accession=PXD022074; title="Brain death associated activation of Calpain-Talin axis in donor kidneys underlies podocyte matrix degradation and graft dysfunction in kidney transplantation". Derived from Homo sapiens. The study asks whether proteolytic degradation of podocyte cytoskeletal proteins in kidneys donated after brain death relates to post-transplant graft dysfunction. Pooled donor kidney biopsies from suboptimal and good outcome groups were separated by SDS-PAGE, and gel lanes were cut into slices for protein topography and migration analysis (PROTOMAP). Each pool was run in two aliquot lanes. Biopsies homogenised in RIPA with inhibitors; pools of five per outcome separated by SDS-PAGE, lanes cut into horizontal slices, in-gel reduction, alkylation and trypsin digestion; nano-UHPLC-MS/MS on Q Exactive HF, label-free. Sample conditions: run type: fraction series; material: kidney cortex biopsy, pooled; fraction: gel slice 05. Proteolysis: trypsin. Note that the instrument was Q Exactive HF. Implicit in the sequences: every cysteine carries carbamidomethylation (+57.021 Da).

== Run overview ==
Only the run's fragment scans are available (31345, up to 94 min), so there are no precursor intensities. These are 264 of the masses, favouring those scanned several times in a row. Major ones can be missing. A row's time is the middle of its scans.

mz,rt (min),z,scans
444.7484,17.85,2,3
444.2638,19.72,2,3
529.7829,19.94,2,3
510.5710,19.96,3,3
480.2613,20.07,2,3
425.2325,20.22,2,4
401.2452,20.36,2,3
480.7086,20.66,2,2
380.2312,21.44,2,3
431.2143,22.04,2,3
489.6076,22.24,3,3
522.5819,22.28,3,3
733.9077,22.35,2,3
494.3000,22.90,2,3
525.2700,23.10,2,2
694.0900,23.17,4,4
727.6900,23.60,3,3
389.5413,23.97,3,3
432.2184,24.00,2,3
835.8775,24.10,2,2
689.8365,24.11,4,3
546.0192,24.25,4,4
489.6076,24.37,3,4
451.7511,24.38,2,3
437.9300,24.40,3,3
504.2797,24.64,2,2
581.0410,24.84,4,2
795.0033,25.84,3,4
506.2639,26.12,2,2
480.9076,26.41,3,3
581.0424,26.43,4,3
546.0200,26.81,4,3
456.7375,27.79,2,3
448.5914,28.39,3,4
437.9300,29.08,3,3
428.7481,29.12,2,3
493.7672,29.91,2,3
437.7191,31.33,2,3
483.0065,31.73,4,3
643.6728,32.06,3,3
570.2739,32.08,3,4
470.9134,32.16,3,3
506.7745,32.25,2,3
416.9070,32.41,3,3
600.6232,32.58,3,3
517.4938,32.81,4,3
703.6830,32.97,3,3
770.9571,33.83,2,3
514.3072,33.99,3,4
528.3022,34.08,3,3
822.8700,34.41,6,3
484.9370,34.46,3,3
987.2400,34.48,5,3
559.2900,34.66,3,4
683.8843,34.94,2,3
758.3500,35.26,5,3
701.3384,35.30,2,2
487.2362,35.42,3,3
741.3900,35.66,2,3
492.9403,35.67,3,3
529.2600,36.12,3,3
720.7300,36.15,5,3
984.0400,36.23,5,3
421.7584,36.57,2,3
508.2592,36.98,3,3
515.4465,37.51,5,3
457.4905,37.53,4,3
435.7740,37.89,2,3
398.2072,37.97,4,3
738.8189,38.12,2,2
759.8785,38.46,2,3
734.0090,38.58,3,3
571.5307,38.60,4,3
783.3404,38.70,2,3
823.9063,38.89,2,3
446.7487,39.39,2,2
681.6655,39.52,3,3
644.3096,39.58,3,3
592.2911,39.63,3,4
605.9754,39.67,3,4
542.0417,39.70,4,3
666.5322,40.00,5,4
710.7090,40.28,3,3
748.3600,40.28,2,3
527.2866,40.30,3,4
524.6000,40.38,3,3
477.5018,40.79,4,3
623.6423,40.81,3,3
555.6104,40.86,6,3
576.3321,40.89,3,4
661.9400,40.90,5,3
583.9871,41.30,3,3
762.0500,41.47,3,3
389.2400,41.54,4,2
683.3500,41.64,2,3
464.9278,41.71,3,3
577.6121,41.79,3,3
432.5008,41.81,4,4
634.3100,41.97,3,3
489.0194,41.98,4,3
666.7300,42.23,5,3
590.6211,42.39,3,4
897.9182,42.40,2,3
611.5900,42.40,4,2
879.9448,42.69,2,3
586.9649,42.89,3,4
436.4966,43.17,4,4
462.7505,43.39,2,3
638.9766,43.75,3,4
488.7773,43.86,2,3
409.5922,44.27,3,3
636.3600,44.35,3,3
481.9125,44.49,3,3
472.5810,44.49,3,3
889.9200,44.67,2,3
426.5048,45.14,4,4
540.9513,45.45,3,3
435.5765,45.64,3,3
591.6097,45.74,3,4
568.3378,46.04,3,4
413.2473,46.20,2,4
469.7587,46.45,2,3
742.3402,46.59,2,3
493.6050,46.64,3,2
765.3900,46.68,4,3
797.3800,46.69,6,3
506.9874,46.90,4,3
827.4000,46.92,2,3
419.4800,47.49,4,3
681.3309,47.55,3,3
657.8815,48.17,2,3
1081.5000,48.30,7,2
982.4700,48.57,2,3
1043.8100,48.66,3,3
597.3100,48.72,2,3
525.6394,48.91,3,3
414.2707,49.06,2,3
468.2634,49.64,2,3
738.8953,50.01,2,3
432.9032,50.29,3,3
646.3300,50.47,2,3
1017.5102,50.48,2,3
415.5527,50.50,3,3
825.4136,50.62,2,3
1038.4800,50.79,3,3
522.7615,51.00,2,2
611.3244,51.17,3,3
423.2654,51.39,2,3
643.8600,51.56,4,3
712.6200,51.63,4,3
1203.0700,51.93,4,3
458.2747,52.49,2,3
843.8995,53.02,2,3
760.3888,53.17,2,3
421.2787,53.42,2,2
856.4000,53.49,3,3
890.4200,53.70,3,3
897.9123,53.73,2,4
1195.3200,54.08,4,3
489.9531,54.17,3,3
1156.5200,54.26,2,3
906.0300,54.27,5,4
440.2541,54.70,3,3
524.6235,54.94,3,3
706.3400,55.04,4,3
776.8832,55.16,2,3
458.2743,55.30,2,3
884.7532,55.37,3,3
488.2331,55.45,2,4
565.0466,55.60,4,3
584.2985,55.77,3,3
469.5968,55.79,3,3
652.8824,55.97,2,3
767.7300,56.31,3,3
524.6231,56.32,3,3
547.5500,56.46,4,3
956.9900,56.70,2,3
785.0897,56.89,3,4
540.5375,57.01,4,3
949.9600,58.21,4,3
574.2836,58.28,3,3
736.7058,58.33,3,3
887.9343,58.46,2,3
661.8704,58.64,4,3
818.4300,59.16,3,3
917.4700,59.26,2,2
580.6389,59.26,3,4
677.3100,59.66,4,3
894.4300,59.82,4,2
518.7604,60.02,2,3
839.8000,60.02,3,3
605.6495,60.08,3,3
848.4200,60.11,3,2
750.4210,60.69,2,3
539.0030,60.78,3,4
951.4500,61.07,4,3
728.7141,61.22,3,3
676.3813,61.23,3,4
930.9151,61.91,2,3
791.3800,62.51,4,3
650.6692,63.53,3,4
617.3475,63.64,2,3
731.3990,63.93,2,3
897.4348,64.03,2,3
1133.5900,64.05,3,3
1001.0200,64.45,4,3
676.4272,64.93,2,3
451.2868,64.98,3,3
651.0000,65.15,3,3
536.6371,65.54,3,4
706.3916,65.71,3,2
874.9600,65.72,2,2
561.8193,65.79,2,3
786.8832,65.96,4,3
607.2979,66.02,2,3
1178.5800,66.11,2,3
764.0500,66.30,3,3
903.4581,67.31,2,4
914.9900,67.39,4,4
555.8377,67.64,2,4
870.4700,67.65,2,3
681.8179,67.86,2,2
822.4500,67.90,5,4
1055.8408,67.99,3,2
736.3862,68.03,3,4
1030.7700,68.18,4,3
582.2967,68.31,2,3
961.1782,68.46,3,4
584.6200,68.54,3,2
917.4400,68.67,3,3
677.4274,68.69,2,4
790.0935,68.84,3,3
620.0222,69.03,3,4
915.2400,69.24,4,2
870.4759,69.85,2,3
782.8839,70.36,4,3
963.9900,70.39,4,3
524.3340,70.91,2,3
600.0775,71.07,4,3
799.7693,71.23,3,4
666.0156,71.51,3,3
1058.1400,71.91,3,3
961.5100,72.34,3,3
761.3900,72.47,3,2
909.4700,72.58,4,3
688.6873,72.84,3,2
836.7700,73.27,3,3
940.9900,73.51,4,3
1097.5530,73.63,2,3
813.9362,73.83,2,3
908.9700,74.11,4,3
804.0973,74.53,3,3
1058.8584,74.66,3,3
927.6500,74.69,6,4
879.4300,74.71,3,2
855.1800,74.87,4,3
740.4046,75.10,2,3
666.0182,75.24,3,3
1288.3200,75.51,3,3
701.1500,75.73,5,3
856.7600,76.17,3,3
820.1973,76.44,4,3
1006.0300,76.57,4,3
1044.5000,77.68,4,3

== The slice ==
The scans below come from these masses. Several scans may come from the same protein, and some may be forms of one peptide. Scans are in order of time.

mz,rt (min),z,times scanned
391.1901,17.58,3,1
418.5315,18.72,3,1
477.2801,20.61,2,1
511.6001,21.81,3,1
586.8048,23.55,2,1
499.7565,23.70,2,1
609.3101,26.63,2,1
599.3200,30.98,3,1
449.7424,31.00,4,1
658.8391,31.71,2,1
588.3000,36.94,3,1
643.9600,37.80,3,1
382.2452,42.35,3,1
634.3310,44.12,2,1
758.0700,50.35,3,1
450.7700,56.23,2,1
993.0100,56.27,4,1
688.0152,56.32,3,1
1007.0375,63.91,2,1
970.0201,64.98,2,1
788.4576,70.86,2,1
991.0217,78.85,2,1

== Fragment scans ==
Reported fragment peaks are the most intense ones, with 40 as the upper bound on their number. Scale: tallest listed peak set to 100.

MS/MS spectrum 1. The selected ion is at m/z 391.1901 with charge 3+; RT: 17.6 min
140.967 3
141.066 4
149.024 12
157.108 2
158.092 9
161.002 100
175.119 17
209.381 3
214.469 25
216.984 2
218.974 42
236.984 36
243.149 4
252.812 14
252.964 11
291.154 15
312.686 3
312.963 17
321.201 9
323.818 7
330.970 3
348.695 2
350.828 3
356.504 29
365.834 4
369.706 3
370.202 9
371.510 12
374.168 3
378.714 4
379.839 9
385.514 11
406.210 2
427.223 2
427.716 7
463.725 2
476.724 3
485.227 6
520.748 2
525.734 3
Putative peptide: NADDDRGPRR
Reliability: 90%
Assigned peaks: y1+ = 175.119, y4++ = 243.149, y5++ = 321.201, y6++ = 378.714, y7+++ = 291.154, y1-H2O+ = 157.108, y5-NH3++ = 312.686, y6-H2O++ = 369.706, y6-NH3++ = 370.202, y7-H2O++ = 427.223, y7-NH3++ = 427.716, y8-NH3++ = 485.227, y9-NH3++ = 520.748, a2+ = 158.092, p-NH3+++ = 385.514

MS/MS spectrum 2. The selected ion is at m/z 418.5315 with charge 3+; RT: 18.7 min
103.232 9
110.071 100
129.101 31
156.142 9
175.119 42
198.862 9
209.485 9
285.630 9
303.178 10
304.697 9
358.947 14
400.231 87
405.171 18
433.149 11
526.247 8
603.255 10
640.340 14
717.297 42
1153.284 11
Putative peptide: MRADENHPQR
Reliability: 99%
Assigned peaks: y1+ = 175.119, y2+ = 303.178, y3+ = 400.231, b5+ = 603.255, b6+ = 717.297, Imm-H = 110.071

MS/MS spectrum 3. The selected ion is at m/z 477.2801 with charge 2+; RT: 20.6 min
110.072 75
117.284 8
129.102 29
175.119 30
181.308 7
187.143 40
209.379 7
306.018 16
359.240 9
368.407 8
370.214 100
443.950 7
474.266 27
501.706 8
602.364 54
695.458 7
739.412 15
Putative peptide: TLHKDIAR
Reliability: 99%
Assigned peaks: y1+ = 175.119, y3+ = 359.240, y4+ = 474.266, y5+ = 602.364, y6++ = 370.214, a2+ = 187.143, Imm-H = 110.072

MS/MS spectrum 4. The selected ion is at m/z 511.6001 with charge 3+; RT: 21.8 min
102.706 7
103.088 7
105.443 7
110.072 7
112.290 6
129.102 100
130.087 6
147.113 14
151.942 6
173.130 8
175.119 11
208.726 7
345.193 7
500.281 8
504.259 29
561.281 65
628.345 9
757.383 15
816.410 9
Putative peptide: IRTEQESKGPMTR
Reliability: 99%
Assigned peaks: y1+ = 175.119, y4+ = 504.259, y5+ = 561.281, y6++ = 345.193, b4+ = 500.281, b5+ = 628.345, b6+ = 757.383

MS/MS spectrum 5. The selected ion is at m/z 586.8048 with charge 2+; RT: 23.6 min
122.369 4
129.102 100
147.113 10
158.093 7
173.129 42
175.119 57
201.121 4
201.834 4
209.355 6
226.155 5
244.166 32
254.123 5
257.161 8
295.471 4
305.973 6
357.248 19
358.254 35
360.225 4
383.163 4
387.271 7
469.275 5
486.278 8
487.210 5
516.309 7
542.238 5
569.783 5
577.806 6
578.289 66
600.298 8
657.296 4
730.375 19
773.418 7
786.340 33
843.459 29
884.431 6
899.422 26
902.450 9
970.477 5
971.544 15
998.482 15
Putative peptide: NREQEEIVR
Reliability: 99%
Assigned peaks: y1+ = 175.119, y3+ = 387.271, y4+ = 516.309, y6+ = 773.418, y7+ = 902.450, b5+ = 657.296, b6+ = 786.340, b7+ = 899.422, b8+ = 998.482, y1-NH3+ = 158.093, y2-NH3+ = 257.161, b2-NH3+ = 254.123, b3-NH3+ = 383.163, p-H2O++ = 577.806, p-NH3++ = 578.289

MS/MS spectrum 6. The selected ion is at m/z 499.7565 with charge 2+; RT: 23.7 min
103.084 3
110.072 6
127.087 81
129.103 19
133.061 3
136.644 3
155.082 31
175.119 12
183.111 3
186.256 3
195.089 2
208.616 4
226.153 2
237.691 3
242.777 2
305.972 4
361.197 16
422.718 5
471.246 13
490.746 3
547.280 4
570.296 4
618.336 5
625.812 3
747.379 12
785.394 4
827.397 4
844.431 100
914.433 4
Putative peptide: GPPEKEWR
Reliability: 99%
Assigned peaks: y1+ = 175.119, y2+ = 361.197, y4+ = 618.336, y5+ = 747.379, y6+ = 844.431, y6++ = 422.718, y7++ = 471.246, b2+ = 155.082, y6-NH3+ = 827.397, a2+ = 127.087, p-H2O++ = 490.746

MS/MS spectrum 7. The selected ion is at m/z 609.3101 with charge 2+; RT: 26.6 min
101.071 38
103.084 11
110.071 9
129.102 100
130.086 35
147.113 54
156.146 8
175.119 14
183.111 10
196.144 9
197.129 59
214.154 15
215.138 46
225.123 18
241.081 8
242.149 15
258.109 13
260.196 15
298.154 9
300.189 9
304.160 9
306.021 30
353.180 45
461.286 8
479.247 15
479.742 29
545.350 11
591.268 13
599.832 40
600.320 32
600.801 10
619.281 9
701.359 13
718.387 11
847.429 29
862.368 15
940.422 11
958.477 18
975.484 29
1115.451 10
Putative peptide: ELQEQEWKK
Reliability: 95%
Assigned peaks: y1+ = 147.113, y3+ = 461.286, y5+ = 718.387, y6+ = 847.429, y7+ = 975.484, y1-H2O+ = 129.102, y1-NH3+ = 130.086, y5-NH3+ = 701.359, y7-H2O++ = 479.247, b2-H2O+ = 225.123, b3-H2O+ = 353.180, a2+ = 215.138, p-NH3++ = 600.801, LQ-CO internal = 214.154, LQ internal = 242.149, QE internal = 258.109, Imm-Q = 101.071

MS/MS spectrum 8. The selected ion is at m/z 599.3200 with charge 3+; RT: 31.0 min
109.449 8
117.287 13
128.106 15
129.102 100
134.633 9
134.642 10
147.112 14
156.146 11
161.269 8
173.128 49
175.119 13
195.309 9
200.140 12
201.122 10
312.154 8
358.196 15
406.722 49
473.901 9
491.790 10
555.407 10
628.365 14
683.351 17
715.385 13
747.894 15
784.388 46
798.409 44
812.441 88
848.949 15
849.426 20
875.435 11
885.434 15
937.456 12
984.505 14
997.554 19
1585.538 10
Putative peptide: VTTGAVRPSDPPKWER
Reliability: 90%
Assigned peaks: y1+ = 175.119, y5+ = 715.385, y5++ = 358.196, y6+ = 812.441, y6++ = 406.722, y13++ = 747.894, y14++ = 798.409, y15++ = 848.949, b2+ = 201.122, b10+ = 984.505, a2+ = 173.128

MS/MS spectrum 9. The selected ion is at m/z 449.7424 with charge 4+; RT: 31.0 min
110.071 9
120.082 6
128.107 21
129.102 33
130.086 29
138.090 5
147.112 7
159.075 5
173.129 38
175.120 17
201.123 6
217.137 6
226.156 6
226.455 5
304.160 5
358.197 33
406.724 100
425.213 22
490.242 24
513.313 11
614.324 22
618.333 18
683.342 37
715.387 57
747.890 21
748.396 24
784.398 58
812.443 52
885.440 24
The same neutral mass as scan 8, at another charge and at about the same time. The peaks in common include scan 8's b2+, y1+, y5+, y5++, y6+, y6++ and y13++.
Putative peptide: VTTGAVRPSDPPKWER
Reliability: 99%
Assigned peaks: y1+ = 175.120, y2+ = 304.160, y3+ = 490.242, y4+ = 618.333, y5+ = 715.387, y5++ = 358.197, y6+ = 812.443, y6++ = 406.724, y13++ = 747.890, b2+ = 201.123, a2+ = 173.129, TG internal = 159.075, PK internal = 226.156, y13++ isotope = 748.396

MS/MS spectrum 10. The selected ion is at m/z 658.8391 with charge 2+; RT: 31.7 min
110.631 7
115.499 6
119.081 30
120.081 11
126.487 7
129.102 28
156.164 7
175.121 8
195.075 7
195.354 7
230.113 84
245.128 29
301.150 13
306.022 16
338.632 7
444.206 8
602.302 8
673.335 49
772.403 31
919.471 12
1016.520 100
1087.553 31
Putative peptide: TQAPFVAQNNAR
Reliability: 99%
Assigned peaks: y1+ = 175.121, y5+ = 602.302, y6+ = 673.335, y7+ = 772.403, y8+ = 919.471, y9+ = 1016.520, y10+ = 1087.553, b2+ = 230.113, b3+ = 301.150, PF internal = 245.128, Imm-F = 120.081

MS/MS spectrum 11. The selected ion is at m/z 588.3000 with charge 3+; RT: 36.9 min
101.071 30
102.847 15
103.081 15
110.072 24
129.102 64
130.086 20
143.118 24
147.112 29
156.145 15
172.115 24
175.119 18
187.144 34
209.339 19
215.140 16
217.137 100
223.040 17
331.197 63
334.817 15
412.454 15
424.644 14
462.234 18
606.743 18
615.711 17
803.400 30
Putative peptide: none found

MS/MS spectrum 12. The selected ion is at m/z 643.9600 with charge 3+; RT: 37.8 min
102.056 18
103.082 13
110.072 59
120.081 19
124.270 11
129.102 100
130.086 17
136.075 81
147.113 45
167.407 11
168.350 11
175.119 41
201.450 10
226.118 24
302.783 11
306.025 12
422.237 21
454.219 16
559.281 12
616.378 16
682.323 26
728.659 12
Putative peptide: KSDVEYEN[Deamidated]GPQMEFQK
Reliability: 60%
Alternatives: KSDVEYENGPQMEFQK picked at isotope +1 (30%)
A deamidated peptide is hard to tell from a heavier isotope of the unmodified one.
Assigned peaks for the first candidate: y1+ = 147.113, y3+ = 422.237, y5+ = 682.323, y7++ = 454.219, y1-H2O+ = 129.102, y1-NH3+ = 130.086, PQ internal = 226.118, Imm-E = 102.056, Imm-F = 120.081, Imm-Y = 136.075

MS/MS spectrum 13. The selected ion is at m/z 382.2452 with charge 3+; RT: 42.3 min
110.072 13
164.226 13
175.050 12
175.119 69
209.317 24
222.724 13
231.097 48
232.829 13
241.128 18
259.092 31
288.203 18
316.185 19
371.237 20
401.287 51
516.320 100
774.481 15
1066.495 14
Putative peptide: ITRYPLLIR
Reliability: 99%
Assigned peaks: y1+ = 175.119, y2+ = 288.203, y3+ = 401.287, y6+ = 774.481, y8++ = 516.320, b3+ = 371.237, b5++ = 316.185

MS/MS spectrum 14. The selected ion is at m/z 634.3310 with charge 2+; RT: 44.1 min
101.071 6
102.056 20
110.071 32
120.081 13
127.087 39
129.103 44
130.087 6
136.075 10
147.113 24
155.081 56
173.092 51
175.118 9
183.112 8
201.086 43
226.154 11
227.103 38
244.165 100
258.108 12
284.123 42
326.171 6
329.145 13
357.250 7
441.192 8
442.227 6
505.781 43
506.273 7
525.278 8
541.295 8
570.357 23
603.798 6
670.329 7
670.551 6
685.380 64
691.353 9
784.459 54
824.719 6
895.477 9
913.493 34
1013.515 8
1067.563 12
Putative peptide: AEGPEVDVNLPK
Reliability: 99%
Assigned peaks: y1+ = 147.113, y2+ = 244.165, y3+ = 357.250, y5+ = 570.357, y6+ = 685.380, y7+ = 784.459, y8+ = 913.493, y9++ = 505.781, y10+ = 1067.563, b2+ = 201.086, b3+ = 258.108, y1-H2O+ = 129.103, y1-NH3+ = 130.087, y2-H2O+ = 226.154, y8-H2O+ = 895.477, y10-H2O++ = 525.278, a2+ = 173.092, GP-CO internal = 127.087, GP internal = 155.081, PE internal = 227.103, EGP internal = 284.123, PEV internal = 326.171, DVN internal = 329.145, DVNL internal = 442.227, Imm-E = 102.056

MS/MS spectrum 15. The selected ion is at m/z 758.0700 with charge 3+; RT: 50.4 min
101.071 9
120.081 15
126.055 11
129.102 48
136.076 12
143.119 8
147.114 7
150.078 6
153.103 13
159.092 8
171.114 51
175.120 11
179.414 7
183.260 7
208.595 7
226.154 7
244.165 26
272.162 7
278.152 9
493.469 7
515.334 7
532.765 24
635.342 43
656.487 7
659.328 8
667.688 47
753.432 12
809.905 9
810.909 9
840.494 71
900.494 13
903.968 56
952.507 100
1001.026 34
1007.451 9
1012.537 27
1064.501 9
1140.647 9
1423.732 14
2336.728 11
Putative peptide: VATPPPSAQPWKGDPVEQLVR
Reliability: 90%
Assigned peaks: y1+ = 175.120, y4+ = 515.334, y7+ = 840.494, y9+ = 1012.537, y10+ = 1140.647, y16++ = 903.968, y17++ = 952.507, y18++ = 1001.026, y18+++ = 667.688, b2+ = 171.114, b3+ = 272.162, b2-H2O+ = 153.103, a2+ = 143.119, a3+ = 244.165, Imm-Q = 101.071, Imm-W = 159.092

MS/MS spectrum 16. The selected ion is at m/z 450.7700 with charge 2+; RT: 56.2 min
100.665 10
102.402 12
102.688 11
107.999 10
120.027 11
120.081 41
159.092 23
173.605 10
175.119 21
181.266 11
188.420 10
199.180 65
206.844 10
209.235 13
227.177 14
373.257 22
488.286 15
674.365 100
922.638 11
Putative peptide: LLWDVVR
Reliability: 98%
Assigned peaks: y1+ = 175.119, y3+ = 373.257, y4+ = 488.286, y5+ = 674.365, b2+ = 227.177, a2+ = 199.180, Imm-W = 159.092

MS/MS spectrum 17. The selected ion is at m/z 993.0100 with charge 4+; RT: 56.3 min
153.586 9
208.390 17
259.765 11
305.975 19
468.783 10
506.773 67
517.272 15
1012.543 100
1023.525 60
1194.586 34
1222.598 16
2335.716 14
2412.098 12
Putative peptide: DSVASSSHIAQEASPRPLLVPDEGPTALEPPTSIPSASR picked at isotope +2
Reliability: 60%
Alternatives: something else (40%)
Assigned peaks: y5+ = 517.272, y10+ = 1012.543, y10++ = 506.773, b20++ = 1023.525, b24++ = 1222.598

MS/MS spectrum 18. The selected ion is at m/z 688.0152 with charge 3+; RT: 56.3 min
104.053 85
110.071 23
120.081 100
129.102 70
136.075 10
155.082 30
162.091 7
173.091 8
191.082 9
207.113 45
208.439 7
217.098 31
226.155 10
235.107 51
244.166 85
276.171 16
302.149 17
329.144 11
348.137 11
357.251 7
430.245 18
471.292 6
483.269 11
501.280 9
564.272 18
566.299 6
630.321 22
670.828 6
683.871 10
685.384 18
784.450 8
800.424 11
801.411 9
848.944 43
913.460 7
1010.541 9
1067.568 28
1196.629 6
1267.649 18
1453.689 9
Relative to scan 14, the neutral mass is about 794.38 Da heavier. Recurring here: scan 14's y2+, y3+, y6+, y7+ and y10+.
Putative peptide: FSMPGFKAEGPEVDVNLPK
Reliability: 99%
Assigned peaks: y2+ = 244.166, y3+ = 357.251, y4+ = 471.292, y6+ = 685.384, y7+ = 784.450, y9+ = 1010.541, y10+ = 1067.568, y11+ = 1196.629, y12+ = 1267.649, y15++ = 800.424, y16++ = 848.944, y16+++ = 566.299, b2+ = 235.107, y1-H2O+ = 129.102, y2-H2O+ = 226.155, b2-H2O+ = 217.098, b3-H2O+ = 348.137, a2+ = 207.113, PG internal = 155.082, FK internal = 276.171, PGF internal = 302.149, DVN internal = 329.144, PGFK internal = 430.245, PGFKA internal = 501.280, PGFKAE internal = 630.321, Imm-M = 104.053, Imm-F = 120.081

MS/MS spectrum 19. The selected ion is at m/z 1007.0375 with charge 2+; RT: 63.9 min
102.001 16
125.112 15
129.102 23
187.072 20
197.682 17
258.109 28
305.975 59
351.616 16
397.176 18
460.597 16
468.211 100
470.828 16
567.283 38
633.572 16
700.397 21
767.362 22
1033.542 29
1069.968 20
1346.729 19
Putative peptide: [Gln->pyro-Glu]-QVGEAVATLKGEFPTLQNK
Reliability: 90%
Assigned peaks: y9+ = 1033.542, b4+ = 397.176, b5+ = 468.211, b6+ = 567.283, y1-H2O+ = 129.102, GE internal = 187.072, GEA internal = 258.109

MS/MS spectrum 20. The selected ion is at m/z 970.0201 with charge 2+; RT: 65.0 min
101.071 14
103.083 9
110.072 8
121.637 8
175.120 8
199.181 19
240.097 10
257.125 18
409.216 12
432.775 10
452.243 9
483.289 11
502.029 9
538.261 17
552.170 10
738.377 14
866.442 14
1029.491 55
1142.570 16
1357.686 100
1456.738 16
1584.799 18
Putative peptide: LLQQVSQIYQSIEFSR
Reliability: 99%
Assigned peaks: y1+ = 175.120, y3+ = 409.216, y4+ = 538.261, y6+ = 738.377, y7+ = 866.442, y8+ = 1029.491, y9+ = 1142.570, y11+ = 1357.686, y12+ = 1456.738, y13+ = 1584.799, b4+ = 483.289, a2+ = 199.181, QQ internal = 257.125, Imm-Q = 101.071

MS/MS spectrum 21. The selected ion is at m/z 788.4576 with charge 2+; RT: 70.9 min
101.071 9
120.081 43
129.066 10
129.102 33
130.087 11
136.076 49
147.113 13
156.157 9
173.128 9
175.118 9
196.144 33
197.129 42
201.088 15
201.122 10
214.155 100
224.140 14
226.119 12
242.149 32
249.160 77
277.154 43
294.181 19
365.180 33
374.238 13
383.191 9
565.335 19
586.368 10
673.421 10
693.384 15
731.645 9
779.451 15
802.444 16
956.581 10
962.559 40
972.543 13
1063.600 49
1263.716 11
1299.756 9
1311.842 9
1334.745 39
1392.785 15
Putative peptide: QIASLTGLVQSALFK
Reliability: 99%
Assigned peaks: y1+ = 147.113, y2+ = 294.181, y5+ = 565.335, y6+ = 693.384, y9+ = 962.559, y10+ = 1063.600, y12+ = 1263.716, y13+ = 1334.745, b2+ = 242.149, y1-H2O+ = 129.102, y1-NH3+ = 130.087, y2-NH3+ = 277.154, b2-H2O+ = 224.140, b4-NH3+ = 383.191, a1+ = 101.071, a2+ = 214.155, p-H2O++ = 779.451, SL-CO internal = 173.128, SL internal = 201.122, Imm-F = 120.081

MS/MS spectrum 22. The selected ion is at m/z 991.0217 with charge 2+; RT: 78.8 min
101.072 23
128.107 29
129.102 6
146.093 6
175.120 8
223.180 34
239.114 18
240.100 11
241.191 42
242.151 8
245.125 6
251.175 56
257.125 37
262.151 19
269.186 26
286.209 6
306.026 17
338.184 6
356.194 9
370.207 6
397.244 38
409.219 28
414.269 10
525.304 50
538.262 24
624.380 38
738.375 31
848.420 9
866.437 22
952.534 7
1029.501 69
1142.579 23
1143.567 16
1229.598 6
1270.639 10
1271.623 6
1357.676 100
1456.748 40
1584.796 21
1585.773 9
Relative to scan 20, the neutral mass is about 42.00 Da heavier. The peaks in common include that scan's y4+, y6+, y7+, y8+, y9+, y11+, y12+ and y13+. Shifted by that mass: that scan's b4+ to 525.304.
Putative peptide: [Acetyl]-LLQQVSQIYQSIEFSR
Reliability: 90%
Assigned peaks: y1+ = 175.120, y2+ = 262.151, y3+ = 409.219, y4+ = 538.262, y6+ = 738.375, y7+ = 866.437, y8+ = 1029.501, y9+ = 1142.579, y10+ = 1270.639, y11+ = 1357.676, y12+ = 1456.748, y13+ = 1584.796, b2+ = 269.186, b3+ = 397.244, b4+ = 525.304, b5+ = 624.380, b8+ = 952.534, y2-NH3+ = 245.125, y7-H2O+ = 848.420, b2-H2O+ = 251.175, a1+ = 128.107, a2+ = 241.191, LQ internal = 242.151, QQ internal = 257.125, QQV internal = 356.194, LQQ internal = 370.207, Imm-Q = 101.072

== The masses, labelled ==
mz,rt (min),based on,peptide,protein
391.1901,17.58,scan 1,NADDDRGPRR,EIF3A
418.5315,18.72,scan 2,MRADENHPQR,SBF1
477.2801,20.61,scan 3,TLHKDIAR,TM9SF2
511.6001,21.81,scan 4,IRTEQESKGPMTR,ITSN2
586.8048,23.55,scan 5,NREQEEIVR,ITSN2
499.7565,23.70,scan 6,GPPEKEWR,EIF3A
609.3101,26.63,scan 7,ELQEQEWKK,ITSN2
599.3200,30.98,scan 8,VTTGAVRPSDPPKWER,KIAA1217
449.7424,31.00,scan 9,VTTGAVRPSDPPKWER,KIAA1217
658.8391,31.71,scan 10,TQAPFVAQNNAR,ABCC6
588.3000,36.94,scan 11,unknown,-
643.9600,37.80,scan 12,KSDVEYEN[Deamidated]GPQMEFQK (uncertain),KIAA1217
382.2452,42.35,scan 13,ITRYPLLIR,ITSN2
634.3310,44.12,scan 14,AEGPEVDVNLPK,AHNAK
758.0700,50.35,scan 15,VATPPPSAQPWKGDPVEQLVR,TNS2
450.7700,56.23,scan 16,LLWDVVR,ABCC6
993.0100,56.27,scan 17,DSVASSSHIAQEASPRPLLVPDEGPTALEPPTSIPSASR picked at isotope +2 (uncertain),"KIAA1217, if the peptide is right"
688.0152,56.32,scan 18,FSMPGFKAEGPEVDVNLPK,AHNAK
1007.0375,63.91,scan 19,[Gln->pyro-Glu]-QVGEAVATLKGEFPTLQNK,KIAA1217
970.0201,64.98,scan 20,LLQQVSQIYQSIEFSR,EIF3A
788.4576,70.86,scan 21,QIASLTGLVQSALFK,KIAA1217
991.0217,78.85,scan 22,[Acetyl]-LLQQVSQIYQSIEFSR,EIF3A

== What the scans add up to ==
- Scans 1, 6, 20 and 22: 3 peptides of Eukaryotic translation initiation factor 3 subunit A (EIF3A, Q14152). These scans cover residues 439-454, 912-919 and 1062-1071 of its 1382 residues.
- Scans 4, 5, 7 and 13: 4 peptides of Intersectin-2 (ITSN2, Q9NZM3). These scans cover residues 410-418, 475-483, 1354-1362 and 1658-1670 of its 1697 residues.
- Scans 8, 9, 12, 19 and 21: 4 peptides of Sickle tail protein homolog (KIAA1217, Q5T5P2). These scans cover residues 569-583, 760-778 and 1189-1220 of its 1943 residues. Scan 17 may belong here too.
- Scans 10 and 16: 2 peptides of ATP-binding cassette sub-family C member 6 (ABCC6, O95255). These scans cover residues 1024-1030 and 1142-1153 of its 1503 residues.
- Scans 14 and 18: 2 peptides of Neuroblast differentiation-associated protein AHNAK (AHNAK, Q09666). These scans cover residues 764-775 and 885-903 of its 5890 residues.